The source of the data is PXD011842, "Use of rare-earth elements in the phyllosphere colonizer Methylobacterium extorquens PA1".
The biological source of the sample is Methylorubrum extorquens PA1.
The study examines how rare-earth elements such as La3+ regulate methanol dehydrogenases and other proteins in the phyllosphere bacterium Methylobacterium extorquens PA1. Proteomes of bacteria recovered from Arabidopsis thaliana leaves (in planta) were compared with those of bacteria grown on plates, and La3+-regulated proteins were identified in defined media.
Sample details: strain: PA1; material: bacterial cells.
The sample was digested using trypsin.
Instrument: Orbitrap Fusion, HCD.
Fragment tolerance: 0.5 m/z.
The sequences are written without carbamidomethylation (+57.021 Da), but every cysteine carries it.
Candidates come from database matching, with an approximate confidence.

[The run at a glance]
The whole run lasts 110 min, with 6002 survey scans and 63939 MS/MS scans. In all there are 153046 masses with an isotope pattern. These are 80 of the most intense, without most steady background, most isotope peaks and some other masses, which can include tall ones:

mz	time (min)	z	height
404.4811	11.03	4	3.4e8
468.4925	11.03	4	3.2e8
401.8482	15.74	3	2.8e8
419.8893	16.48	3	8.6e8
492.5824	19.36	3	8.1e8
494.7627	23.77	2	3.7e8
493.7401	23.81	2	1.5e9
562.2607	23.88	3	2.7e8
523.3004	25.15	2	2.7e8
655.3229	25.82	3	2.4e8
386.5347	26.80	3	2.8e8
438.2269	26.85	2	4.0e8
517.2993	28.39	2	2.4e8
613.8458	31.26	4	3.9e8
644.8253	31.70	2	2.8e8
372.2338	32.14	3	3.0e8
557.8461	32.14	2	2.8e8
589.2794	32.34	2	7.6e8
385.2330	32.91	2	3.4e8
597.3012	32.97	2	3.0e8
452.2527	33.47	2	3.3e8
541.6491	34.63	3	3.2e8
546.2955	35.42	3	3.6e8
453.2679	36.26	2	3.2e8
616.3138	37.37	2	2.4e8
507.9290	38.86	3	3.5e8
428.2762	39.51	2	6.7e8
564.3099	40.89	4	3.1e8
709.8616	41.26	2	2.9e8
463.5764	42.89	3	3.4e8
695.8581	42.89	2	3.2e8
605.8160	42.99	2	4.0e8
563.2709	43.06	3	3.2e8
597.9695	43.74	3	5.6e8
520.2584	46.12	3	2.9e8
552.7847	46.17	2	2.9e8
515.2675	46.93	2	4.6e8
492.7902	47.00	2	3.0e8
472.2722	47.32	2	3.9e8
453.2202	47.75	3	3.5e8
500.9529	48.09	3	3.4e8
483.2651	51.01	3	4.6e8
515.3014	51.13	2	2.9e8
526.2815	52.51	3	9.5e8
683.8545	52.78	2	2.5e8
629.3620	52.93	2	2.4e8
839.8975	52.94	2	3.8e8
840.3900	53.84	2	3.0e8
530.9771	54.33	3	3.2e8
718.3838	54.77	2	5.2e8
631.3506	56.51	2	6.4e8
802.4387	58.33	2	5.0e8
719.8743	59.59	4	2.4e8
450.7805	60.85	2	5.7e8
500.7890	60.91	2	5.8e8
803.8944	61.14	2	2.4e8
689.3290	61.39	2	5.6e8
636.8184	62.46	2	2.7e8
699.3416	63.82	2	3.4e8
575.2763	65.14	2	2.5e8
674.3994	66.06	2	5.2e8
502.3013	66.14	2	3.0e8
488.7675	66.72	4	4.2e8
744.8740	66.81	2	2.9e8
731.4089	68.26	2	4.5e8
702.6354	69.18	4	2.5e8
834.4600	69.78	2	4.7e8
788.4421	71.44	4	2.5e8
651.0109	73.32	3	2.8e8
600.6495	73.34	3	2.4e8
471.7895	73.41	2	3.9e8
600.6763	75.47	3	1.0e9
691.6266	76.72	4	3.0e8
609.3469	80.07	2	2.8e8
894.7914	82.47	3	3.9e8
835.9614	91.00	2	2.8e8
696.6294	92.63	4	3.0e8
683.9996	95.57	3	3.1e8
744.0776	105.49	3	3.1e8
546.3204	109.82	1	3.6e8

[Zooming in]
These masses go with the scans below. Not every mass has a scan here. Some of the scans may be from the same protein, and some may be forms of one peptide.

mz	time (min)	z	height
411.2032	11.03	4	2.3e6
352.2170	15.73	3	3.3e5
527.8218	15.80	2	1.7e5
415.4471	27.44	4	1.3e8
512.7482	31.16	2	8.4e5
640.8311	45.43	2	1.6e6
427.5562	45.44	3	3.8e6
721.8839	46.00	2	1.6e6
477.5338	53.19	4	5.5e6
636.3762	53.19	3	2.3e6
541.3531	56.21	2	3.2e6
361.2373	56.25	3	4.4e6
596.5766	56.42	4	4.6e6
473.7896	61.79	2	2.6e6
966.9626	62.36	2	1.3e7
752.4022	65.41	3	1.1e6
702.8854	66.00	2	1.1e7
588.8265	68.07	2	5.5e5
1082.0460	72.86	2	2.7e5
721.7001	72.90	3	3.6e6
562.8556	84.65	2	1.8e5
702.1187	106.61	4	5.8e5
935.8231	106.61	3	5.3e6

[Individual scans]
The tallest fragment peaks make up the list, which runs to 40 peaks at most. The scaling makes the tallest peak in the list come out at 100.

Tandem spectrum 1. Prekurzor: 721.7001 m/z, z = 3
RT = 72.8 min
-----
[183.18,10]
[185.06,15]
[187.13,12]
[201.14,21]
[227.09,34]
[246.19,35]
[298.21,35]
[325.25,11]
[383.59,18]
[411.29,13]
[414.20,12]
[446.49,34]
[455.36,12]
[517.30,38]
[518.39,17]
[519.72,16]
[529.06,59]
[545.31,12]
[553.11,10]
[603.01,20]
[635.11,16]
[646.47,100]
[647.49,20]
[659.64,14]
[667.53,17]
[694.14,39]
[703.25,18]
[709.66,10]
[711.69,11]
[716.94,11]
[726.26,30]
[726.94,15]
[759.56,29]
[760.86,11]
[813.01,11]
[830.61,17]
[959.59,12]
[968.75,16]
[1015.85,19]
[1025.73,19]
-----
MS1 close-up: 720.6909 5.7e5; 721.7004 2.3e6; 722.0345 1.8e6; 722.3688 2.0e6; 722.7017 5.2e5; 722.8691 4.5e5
Peak identities: 246.19 is y2 | 446.49 is y4 | 517.30 is y5 | 646.47 is y6 | 759.56 is y7 | 830.61 is y8 | 529.06 is y10++ | 726.26 is y14++ | 1025.73 is y19++ | 414.20 is b4 | 603.01 is b11++ | 667.53 is b12++ | 703.25 is b13++ | 694.14 is b13-H2O++ | 201.14 is a2 | 959.59 is y9 or b18++ | 518.39 is y5 isotope | 647.49 is y6 isotope
Possible sequences: {"LDGQWLHVGTPEAIEAAEAR": "confident, 99%"}
Protein: Putative Nucleotidyl transferase (TK0001_0900, A0A2N9AJU3, Methylorubrum extorquens)

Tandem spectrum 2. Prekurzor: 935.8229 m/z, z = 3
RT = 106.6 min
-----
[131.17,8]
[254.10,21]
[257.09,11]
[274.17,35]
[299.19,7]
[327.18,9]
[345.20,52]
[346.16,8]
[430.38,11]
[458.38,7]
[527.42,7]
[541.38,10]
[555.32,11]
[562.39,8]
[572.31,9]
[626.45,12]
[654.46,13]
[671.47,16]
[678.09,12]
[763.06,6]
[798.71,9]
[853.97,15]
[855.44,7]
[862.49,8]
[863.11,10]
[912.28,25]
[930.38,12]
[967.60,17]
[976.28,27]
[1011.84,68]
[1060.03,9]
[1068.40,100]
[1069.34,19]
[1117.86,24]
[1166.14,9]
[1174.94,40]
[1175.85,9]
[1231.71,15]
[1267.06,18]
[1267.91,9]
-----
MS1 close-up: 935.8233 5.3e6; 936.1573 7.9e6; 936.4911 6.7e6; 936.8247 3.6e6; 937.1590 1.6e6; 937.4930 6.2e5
Peak identities: 562.39 is y4 | 678.09 is y12++ | 763.06 is y14++ | 798.71 is y15++ | 862.49 is y16++ | 912.28 is y17++ | 976.28 is y18++ | 1011.84 is y19++ | 1068.40 is y20++ | 1117.86 is y21++ | 1174.94 is y22++ | 345.20 is b3 | 458.38 is b4 | 572.31 is b5 | 671.47 is b6 | 855.44 is b8 | 327.18 is b3-H2O | 555.32 is b5-NH3 | 654.46 is b6-NH3 | 430.38 is a4 | 274.17 is y2 or b2 | 1267.06 is y24++ or b24++
Possible sequences: {"LCALNVLAQVQAAVGDLDHGVVQCVR": "confident, 99%"}
Protein: Endoribonuclease L-PSP (BK022_25960, A0A1S1P1T9, Methylorubrum extorquens)

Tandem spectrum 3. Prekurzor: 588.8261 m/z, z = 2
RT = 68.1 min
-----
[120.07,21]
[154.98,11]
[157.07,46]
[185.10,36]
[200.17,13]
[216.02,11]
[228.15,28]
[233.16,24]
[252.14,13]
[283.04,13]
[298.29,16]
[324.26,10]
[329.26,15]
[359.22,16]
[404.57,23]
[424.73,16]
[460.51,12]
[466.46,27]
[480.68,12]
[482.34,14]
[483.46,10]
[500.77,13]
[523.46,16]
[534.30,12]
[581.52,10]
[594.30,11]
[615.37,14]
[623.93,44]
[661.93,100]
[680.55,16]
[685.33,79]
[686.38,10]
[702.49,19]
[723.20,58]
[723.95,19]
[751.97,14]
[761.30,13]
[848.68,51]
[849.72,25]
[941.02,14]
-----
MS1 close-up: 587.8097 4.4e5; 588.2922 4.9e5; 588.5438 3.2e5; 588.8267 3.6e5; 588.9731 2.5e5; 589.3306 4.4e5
Peak identities: 482.34 is y4 | 581.52 is y5 | 680.55 is y6 | 848.68 is y8 | 424.73 is y8++ | 228.15 is b2 | 329.26 is b3 | 200.17 is a2 | 120.07 is Imm-F | 849.72 is y8 isotope
Possible sequences: {"LNTPAVVGMFK": "confident, 99%"}
Protein: histidine kinase (BK022_09045, A0A1S1P8E4, Methylorubrum extorquens)

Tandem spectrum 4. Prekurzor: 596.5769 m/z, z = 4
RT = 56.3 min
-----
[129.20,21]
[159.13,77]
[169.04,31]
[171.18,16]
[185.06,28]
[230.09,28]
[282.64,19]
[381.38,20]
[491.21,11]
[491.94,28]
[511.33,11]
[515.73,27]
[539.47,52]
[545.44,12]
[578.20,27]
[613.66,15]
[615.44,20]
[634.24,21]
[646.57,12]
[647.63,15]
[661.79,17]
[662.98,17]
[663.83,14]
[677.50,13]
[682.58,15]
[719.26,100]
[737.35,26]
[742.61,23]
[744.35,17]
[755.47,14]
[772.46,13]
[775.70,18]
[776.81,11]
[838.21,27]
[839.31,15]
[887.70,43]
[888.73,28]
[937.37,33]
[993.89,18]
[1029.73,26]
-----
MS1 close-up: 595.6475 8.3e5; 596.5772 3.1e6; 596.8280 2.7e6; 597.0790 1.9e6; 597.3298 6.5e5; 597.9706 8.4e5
Peak identities: 545.44 is y6 | 646.57 is y7 | 775.70 is y8 | 737.35 is y14++ | 491.94 is y14+++ | 838.21 is y16++ | 887.70 is y17++ | 937.37 is y18++ | 993.89 is y19++ | 662.98 is y19+++ | 742.61 is y22+++ | 159.13 is b2 | 230.09 is b3 | 511.33 is b6 | 129.20 is y1-H2O | 647.63 is b13-H2O++ | 776.81 is y8 isotope
Possible sequences: {"TGAPAIVVSDERDALLETGGGVKK": "probable, 90%"}
Protein: Putative Nucleotidyl transferase (TK0001_0900, A0A2N9AJU3, Methylorubrum extorquens)

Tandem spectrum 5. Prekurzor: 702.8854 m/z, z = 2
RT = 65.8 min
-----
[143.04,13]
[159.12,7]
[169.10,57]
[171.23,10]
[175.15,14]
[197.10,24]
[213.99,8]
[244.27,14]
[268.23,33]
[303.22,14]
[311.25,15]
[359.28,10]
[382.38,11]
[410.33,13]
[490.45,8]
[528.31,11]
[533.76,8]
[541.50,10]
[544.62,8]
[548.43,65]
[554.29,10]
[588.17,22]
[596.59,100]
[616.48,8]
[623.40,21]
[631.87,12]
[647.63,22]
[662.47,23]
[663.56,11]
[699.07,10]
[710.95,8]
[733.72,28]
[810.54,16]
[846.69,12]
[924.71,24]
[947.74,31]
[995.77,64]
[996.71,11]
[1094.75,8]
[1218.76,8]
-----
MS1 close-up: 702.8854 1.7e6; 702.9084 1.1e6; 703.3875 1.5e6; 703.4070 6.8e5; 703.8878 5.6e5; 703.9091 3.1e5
Peak identities: 175.15 is y1 | 548.43 is y4 | 647.63 is y5 | 810.54 is y6 | 924.71 is y7 | 995.77 is y8 | 1094.75 is y9 | 596.59 is y10++ | 631.87 is y11++ | 143.04 is b2 | 213.99 is b3 | 311.25 is b4 | 410.33 is b5 | 382.38 is a5 | 996.71 is y8 isotope
Possible sequences: {"AAAPVANYVPYIR": "confident, 99%"}
Protein: Endoribonuclease L-PSP (BK022_25960, A0A1S1P1T9, Methylorubrum extorquens)

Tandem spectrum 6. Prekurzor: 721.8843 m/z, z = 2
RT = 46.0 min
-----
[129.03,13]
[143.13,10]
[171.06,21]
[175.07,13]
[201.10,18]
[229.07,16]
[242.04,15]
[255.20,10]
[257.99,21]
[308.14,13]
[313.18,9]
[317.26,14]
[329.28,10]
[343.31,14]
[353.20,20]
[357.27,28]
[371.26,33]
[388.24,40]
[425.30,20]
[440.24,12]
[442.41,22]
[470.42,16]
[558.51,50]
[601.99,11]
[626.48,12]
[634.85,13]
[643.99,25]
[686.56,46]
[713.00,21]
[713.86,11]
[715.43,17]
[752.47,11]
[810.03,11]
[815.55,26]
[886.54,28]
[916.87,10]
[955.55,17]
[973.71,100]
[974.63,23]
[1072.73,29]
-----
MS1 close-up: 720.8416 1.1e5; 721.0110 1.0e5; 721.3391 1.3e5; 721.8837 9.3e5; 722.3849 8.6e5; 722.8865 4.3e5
Peak identities: 175.07 is y1 | 317.26 is y3 | 388.24 is y4 | 558.51 is y6 | 686.56 is y7 | 815.55 is y8 | 886.54 is y9 | 973.71 is y10 | 1072.73 is y11 | 171.06 is b2 | 242.04 is b3 | 371.26 is b4 | 470.42 is b5 | 955.55 is y10-H2O | 353.20 is b4-H2O | 143.13 is a2 | 343.31 is a4 | 442.41 is a5 | 713.00 is parent-H2O++ | 974.63 is y10 isotope
Possible sequences: {"LGAEVSAEQGIAAAR": "confident, 99%"}
Protein: Endoribonuclease L-PSP (BK022_25960, A0A1S1P1T9, Methylorubrum extorquens)

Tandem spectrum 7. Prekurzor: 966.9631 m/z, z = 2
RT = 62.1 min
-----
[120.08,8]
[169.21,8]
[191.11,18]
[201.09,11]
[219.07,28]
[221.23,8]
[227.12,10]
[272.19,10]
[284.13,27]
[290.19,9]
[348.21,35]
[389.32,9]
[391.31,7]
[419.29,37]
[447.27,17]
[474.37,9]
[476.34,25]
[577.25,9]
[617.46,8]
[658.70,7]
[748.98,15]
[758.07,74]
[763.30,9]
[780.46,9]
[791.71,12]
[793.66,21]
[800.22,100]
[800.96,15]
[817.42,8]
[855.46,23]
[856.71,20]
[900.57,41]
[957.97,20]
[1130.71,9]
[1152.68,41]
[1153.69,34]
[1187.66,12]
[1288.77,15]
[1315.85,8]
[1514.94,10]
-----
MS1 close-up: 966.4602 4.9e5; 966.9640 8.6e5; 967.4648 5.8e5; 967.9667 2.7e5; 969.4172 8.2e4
Peak identities: 290.19 is y2 | 389.32 is y3 | 476.34 is y4 | 900.57 is y8 | 1130.71 is y10 | 1187.66 is y11 | 1288.77 is y12 | 1514.94 is y14 | 758.07 is y14++ | 793.66 is y15++ | 219.07 is b2 | 348.21 is b3 | 419.29 is b4 | 272.19 is y2-H2O | 748.98 is y14-H2O++ | 201.09 is b2-H2O | 191.11 is a2 | 391.31 is a4 | 617.46 is a6 | 957.97 is parent-H2O++
Possible sequences: {"FAEAPETGTEPDLVSVDR": "confident, 99%"}
Protein: Metallophosphoesterase (KEC54_25465, A0AAX3WGL6, Methylorubrum extorquens)

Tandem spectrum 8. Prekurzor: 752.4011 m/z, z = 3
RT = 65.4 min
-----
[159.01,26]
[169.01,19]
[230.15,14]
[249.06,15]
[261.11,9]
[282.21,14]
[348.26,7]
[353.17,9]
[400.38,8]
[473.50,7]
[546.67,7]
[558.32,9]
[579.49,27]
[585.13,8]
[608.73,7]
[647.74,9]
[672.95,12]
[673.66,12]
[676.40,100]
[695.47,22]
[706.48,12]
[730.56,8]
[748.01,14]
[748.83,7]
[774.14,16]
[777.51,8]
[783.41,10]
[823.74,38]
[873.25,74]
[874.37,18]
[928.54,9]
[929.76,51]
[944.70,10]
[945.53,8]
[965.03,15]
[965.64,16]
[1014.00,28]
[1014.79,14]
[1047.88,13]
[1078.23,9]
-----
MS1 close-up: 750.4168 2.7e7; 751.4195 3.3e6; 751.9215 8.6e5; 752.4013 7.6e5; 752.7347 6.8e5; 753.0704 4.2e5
Relative to scan 4, the neutral mass is about 128.10 Da lighter. The peaks in common include that scan's b2 and b3. Shifted by that mass, divided by the ion's charge: that scan's y14++ to 672.95 (y13++ here), y16++ to 774.14 (y15++ here), y17++ to 823.74 (y16++ here), y19++ to 929.76 (y18++ here).
Peak identities: 944.70 is y10 | 608.73 is y12++ | 672.95 is y13++ | 730.56 is y14++ | 774.14 is y15++ | 823.74 is y16++ | 929.76 is y18++ | 965.03 is y19++ | 1014.00 is y20++ | 676.40 is y20+++ | 159.01 is b2 | 230.15 is b3 | 873.25 is y17++ or y9
Possible sequences: {"TGAPAIVVSDERDALLETGGGVK": "confident, 99%"}
Protein: Putative Nucleotidyl transferase (TK0001_0900, A0A2N9AJU3, Methylorubrum extorquens)

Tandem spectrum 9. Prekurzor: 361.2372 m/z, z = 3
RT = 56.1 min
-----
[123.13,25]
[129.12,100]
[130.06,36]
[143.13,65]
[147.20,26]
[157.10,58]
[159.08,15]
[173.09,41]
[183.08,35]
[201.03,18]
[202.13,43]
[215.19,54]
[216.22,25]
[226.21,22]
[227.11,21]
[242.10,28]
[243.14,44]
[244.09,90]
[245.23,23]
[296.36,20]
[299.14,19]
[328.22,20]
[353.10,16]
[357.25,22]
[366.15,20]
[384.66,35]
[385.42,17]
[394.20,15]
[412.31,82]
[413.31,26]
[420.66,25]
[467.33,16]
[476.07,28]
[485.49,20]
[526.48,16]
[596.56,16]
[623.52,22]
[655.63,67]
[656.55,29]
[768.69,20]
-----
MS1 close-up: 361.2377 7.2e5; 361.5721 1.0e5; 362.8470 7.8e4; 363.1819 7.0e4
Peak identities: 147.20 is y1 | 244.09 is y2 | 357.25 is y3 | 485.49 is y4 | 655.63 is y6 | 328.22 is y6++ | 768.69 is y7 | 384.66 is y7++ | 420.66 is y8++ | 299.14 is b6++ | 129.12 is y1-H2O | 226.21 is y2-H2O | 467.33 is y4-H2O | 215.19 is a2 | 243.14 is b2 or b5++ | 656.55 is y6 isotope
Possible sequences: {"LEALGLKLPK": "confident, 99%"}
Protein: Endoribonuclease L-PSP (BK022_25960, A0A1S1P1T9, Methylorubrum extorquens)

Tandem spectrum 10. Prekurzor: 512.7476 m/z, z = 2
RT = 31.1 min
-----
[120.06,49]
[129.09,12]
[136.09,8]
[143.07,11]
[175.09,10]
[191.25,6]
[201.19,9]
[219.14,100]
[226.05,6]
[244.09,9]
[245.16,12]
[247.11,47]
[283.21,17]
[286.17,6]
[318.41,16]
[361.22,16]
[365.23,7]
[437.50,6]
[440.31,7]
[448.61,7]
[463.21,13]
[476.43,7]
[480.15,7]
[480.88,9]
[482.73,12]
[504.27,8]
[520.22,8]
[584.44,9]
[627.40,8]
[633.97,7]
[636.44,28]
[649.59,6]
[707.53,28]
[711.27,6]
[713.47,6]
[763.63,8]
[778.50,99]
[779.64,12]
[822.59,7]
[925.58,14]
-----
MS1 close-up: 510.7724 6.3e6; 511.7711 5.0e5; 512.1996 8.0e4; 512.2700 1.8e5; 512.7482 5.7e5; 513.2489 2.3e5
Peak identities: 175.09 is y1 | 361.22 is y3 | 476.43 is y4 | 636.44 is y5 | 707.53 is y6 | 778.50 is y7 | 925.58 is y8 | 463.21 is y8++ | 247.11 is b2 | 318.41 is b3 | 219.14 is a2 | 822.59 is a8 | 120.06 is Imm-F | 779.64 is y7 isotope
Possible sequences: {"VFAACDSVR": "confident, 99%"}
Protein: histidine kinase (BK022_09045, A0A1S1P8E4, Methylorubrum extorquens)

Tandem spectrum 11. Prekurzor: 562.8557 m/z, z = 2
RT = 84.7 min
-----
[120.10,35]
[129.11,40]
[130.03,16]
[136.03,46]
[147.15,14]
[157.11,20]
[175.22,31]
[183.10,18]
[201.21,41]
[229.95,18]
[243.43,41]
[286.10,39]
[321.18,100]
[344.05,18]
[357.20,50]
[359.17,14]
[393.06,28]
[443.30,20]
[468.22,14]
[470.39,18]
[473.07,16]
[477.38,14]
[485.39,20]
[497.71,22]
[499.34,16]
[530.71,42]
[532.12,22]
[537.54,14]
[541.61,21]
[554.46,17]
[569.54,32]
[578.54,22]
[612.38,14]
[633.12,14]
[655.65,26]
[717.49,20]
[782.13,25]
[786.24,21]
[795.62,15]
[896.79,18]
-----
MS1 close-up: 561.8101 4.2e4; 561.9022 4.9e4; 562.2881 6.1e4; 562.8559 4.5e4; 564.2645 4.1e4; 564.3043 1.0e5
Peak identities: 147.15 is y1 | 485.39 is y4 | 157.11 is b1 | 286.10 is b2 | 470.39 is b4 | 129.11 is a1 | 499.34 is a5 | 612.38 is a6 | 357.20 is b3 or y3
Possible sequences: {"[Carbamyl]-LEALGLKLPK": "probable, 85%"}
Protein: Endoribonuclease L-PSP (BK022_25960, A0A1S1P1T9, Methylorubrum extorquens)

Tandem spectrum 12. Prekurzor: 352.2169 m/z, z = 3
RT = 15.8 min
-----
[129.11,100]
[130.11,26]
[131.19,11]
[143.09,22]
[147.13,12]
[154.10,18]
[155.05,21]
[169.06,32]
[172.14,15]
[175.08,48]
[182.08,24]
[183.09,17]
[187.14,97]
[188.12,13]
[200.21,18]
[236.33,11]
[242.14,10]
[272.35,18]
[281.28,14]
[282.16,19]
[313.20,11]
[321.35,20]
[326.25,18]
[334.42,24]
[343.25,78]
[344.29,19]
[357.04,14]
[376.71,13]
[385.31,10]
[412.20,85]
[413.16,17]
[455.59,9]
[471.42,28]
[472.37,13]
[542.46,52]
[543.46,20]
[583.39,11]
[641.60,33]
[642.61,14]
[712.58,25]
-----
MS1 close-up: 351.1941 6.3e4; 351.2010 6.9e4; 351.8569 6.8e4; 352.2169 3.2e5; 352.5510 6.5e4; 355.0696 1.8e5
Peak identities: 175.08 is y1 | 471.42 is y4 | 236.33 is y4++ | 542.46 is y5 | 641.60 is y6 | 321.35 is y6++ | 281.28 is y8+++ | 187.14 is a2 | 326.25 is b3-NH3 or y3-NH3 | 343.25 is y3 or b3 | 357.04 is y7++ or b7++ | 712.58 is y7 or b7 | 543.46 is y5 isotope | 642.61 is y6 isotope
Possible sequences: {"TLQAVAKPAR": "confident, 99%"}
Protein: histidine kinase (BK022_09045, A0A1S1P8E4, Methylorubrum extorquens)

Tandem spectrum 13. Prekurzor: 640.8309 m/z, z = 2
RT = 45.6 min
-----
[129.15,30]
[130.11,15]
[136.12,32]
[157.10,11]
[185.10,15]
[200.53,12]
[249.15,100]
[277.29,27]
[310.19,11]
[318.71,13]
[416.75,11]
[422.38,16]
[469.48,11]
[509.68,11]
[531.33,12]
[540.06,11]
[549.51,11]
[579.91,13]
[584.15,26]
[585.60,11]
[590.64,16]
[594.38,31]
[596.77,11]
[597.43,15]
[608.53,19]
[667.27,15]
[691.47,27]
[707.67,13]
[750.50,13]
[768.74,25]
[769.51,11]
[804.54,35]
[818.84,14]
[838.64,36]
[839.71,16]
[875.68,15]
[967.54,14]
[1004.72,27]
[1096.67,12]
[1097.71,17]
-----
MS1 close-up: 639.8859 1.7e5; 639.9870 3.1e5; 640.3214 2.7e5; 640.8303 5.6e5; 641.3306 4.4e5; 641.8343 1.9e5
Peak identities: 691.47 is y6 | 804.54 is y7 | 875.68 is y8 | 1004.72 is y9 | 277.29 is b2 | 249.15 is a2
Possible sequences: {"YIEAISNTVDR": "probable, 90%"}
Protein: histidine kinase (BK022_09045, A0A1S1P8E4, Methylorubrum extorquens)

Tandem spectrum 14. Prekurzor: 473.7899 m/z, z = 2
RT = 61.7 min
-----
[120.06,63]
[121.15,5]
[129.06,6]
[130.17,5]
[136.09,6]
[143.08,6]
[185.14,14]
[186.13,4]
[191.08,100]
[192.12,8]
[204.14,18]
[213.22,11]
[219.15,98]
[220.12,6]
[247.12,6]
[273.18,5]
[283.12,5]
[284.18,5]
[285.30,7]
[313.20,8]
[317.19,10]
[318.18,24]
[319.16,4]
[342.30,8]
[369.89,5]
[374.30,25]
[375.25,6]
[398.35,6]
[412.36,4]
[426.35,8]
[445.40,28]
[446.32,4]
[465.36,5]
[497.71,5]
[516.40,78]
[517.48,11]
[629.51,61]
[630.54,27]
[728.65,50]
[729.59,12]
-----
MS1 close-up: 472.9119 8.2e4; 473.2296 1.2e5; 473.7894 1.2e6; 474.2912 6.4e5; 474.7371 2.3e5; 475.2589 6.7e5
Peak identities: 204.14 is y2 | 317.19 is y3 | 374.30 is y4 | 445.40 is y5 | 516.40 is y6 | 629.51 is y7 | 728.65 is y8 | 219.15 is b2 | 318.18 is b3 | 191.08 is a2 | 120.06 is Imm-F | 375.25 is y4 isotope | 446.32 is y5 isotope | 517.48 is y6 isotope | 729.59 is y8 isotope
Possible sequences: {"AFVLAAGLGK": "confident, 99%"}
Protein: Putative Nucleotidyl transferase (TK0001_0900, A0A2N9AJU3, Methylorubrum extorquens)

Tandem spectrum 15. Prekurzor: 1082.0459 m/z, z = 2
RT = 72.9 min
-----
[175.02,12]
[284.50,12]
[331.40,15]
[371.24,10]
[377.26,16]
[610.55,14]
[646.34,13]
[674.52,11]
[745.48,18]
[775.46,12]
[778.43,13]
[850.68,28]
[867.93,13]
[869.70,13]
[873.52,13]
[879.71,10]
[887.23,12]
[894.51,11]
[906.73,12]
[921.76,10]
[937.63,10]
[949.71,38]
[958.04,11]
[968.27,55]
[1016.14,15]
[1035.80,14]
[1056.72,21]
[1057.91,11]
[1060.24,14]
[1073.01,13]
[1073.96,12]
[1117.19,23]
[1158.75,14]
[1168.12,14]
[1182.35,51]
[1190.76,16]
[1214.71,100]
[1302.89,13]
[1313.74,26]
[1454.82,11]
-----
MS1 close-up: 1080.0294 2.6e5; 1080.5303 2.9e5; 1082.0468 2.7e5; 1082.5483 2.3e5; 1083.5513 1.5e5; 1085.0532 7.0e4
Peak identities: 175.02 is y1 | 646.34 is y6 | 1056.72 is y10 | 1214.71 is y12 | 1313.74 is y13 | 968.27 is y18++ | 850.68 is b7 | 949.71 is b8 | 921.76 is a8 | 1073.01 is parent-H2O++ | 1057.91 is y10 isotope
Possible sequences: {"LDGQWLHVGTPEAIEAAEAR": "probable, 90%"}
Protein: Putative Nucleotidyl transferase (TK0001_0900, A0A2N9AJU3, Methylorubrum extorquens)

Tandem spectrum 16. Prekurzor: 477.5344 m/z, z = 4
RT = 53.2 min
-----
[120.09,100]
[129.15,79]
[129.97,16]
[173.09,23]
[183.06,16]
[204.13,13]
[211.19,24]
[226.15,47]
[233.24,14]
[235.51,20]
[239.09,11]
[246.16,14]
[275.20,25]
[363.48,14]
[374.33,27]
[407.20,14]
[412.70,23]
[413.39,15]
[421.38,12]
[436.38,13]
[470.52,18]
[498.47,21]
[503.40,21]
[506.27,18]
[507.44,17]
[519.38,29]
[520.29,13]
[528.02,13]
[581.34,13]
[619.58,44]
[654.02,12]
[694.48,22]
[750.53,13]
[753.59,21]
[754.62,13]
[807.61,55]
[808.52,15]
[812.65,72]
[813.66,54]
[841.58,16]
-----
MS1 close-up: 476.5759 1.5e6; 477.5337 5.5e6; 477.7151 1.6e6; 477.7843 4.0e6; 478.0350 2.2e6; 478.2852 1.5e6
Peak identities: 204.13 is y2 | 275.20 is y3 | 374.33 is y4 | 503.40 is y5 | 812.65 is y8 | 519.38 is y10++ | 619.58 is y12++ | 498.47 is b4 | 129.15 is y1-H2O | 581.34 is b5-H2O
Possible sequences: {"MRPITATVPKPLVEVAGK": "confident, 99%"}
Protein: Putative Nucleotidyl transferase (TK0001_0900, A0A2N9AJU3, Methylorubrum extorquens)

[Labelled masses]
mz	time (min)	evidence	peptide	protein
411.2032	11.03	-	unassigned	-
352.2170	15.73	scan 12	TLQAVAKPAR	histidine kinase (A0A1S1P8E4)
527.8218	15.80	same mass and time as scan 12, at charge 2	TLQAVAKPAR	histidine kinase (A0A1S1P8E4)
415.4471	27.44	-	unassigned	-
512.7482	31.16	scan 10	VFAACDSVR	histidine kinase (A0A1S1P8E4)
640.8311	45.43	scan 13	YIEAISNTVDR	histidine kinase (A0A1S1P8E4)
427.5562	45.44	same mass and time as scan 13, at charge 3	YIEAISNTVDR	histidine kinase (A0A1S1P8E4)
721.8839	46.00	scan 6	LGAEVSAEQGIAAAR	Endoribonuclease L-PSP (A0A1S1P1T9)
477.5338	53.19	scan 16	MRPITATVPKPLVEVAGK	Putative Nucleotidyl transferase (A0A2N9AJU3)
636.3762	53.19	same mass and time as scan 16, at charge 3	MRPITATVPKPLVEVAGK	Putative Nucleotidyl transferase (A0A2N9AJU3)
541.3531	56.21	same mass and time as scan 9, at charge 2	LEALGLKLPK	Endoribonuclease L-PSP (A0A1S1P1T9)
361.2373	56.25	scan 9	LEALGLKLPK	Endoribonuclease L-PSP (A0A1S1P1T9)
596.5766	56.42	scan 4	TGAPAIVVSDERDALLETGGGVKK	Putative Nucleotidyl transferase (A0A2N9AJU3)
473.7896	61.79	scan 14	AFVLAAGLGK	Putative Nucleotidyl transferase (A0A2N9AJU3)
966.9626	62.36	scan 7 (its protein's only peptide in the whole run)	FAEAPETGTEPDLVSVDR	Metallophosphoesterase (A0AAX3WGL6) (rests on one peptide)
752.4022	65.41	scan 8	TGAPAIVVSDERDALLETGGGVK	Putative Nucleotidyl transferase (A0A2N9AJU3)
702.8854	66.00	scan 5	AAAPVANYVPYIR	Endoribonuclease L-PSP (A0A1S1P1T9)
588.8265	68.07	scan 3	LNTPAVVGMFK	histidine kinase (A0A1S1P8E4)
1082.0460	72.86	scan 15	LDGQWLHVGTPEAIEAAEAR	Putative Nucleotidyl transferase (A0A2N9AJU3)
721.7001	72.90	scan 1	LDGQWLHVGTPEAIEAAEAR	Putative Nucleotidyl transferase (A0A2N9AJU3)
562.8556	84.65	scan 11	[Carbamyl]-LEALGLKLPK	Endoribonuclease L-PSP (A0A1S1P1T9)
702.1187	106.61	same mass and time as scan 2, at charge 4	LCALNVLAQVQAAVGDLDHGVVQCVR	Endoribonuclease L-PSP (A0A1S1P1T9)
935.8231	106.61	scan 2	LCALNVLAQVQAAVGDLDHGVVQCVR	Endoribonuclease L-PSP (A0A1S1P1T9)

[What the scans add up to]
- Scans 1, 4, 8, 14, 15 and 16: 5 peptides of Putative Nucleotidyl transferase (TK0001_0900, A0A2N9AJU3, Methylorubrum extorquens). These scans cover residues 13-22, 24-41, 78-101 and 221-240 of its 248 residues.
- Scans 2, 5, 6, 9 and 11: 4 peptides of Endoribonuclease L-PSP (BK022_25960, A0A1S1P1T9, Methylorubrum extorquens). These scans cover residues 8-30 and 57-97 of its 157 residues.
- Scans 3, 10, 12 and 13: 4 peptides of histidine kinase (BK022_09045, A0A1S1P8E4, Methylorubrum extorquens). These scans cover residues 140-150, 350-360, 381-389 and 668-677 of its 684 residues.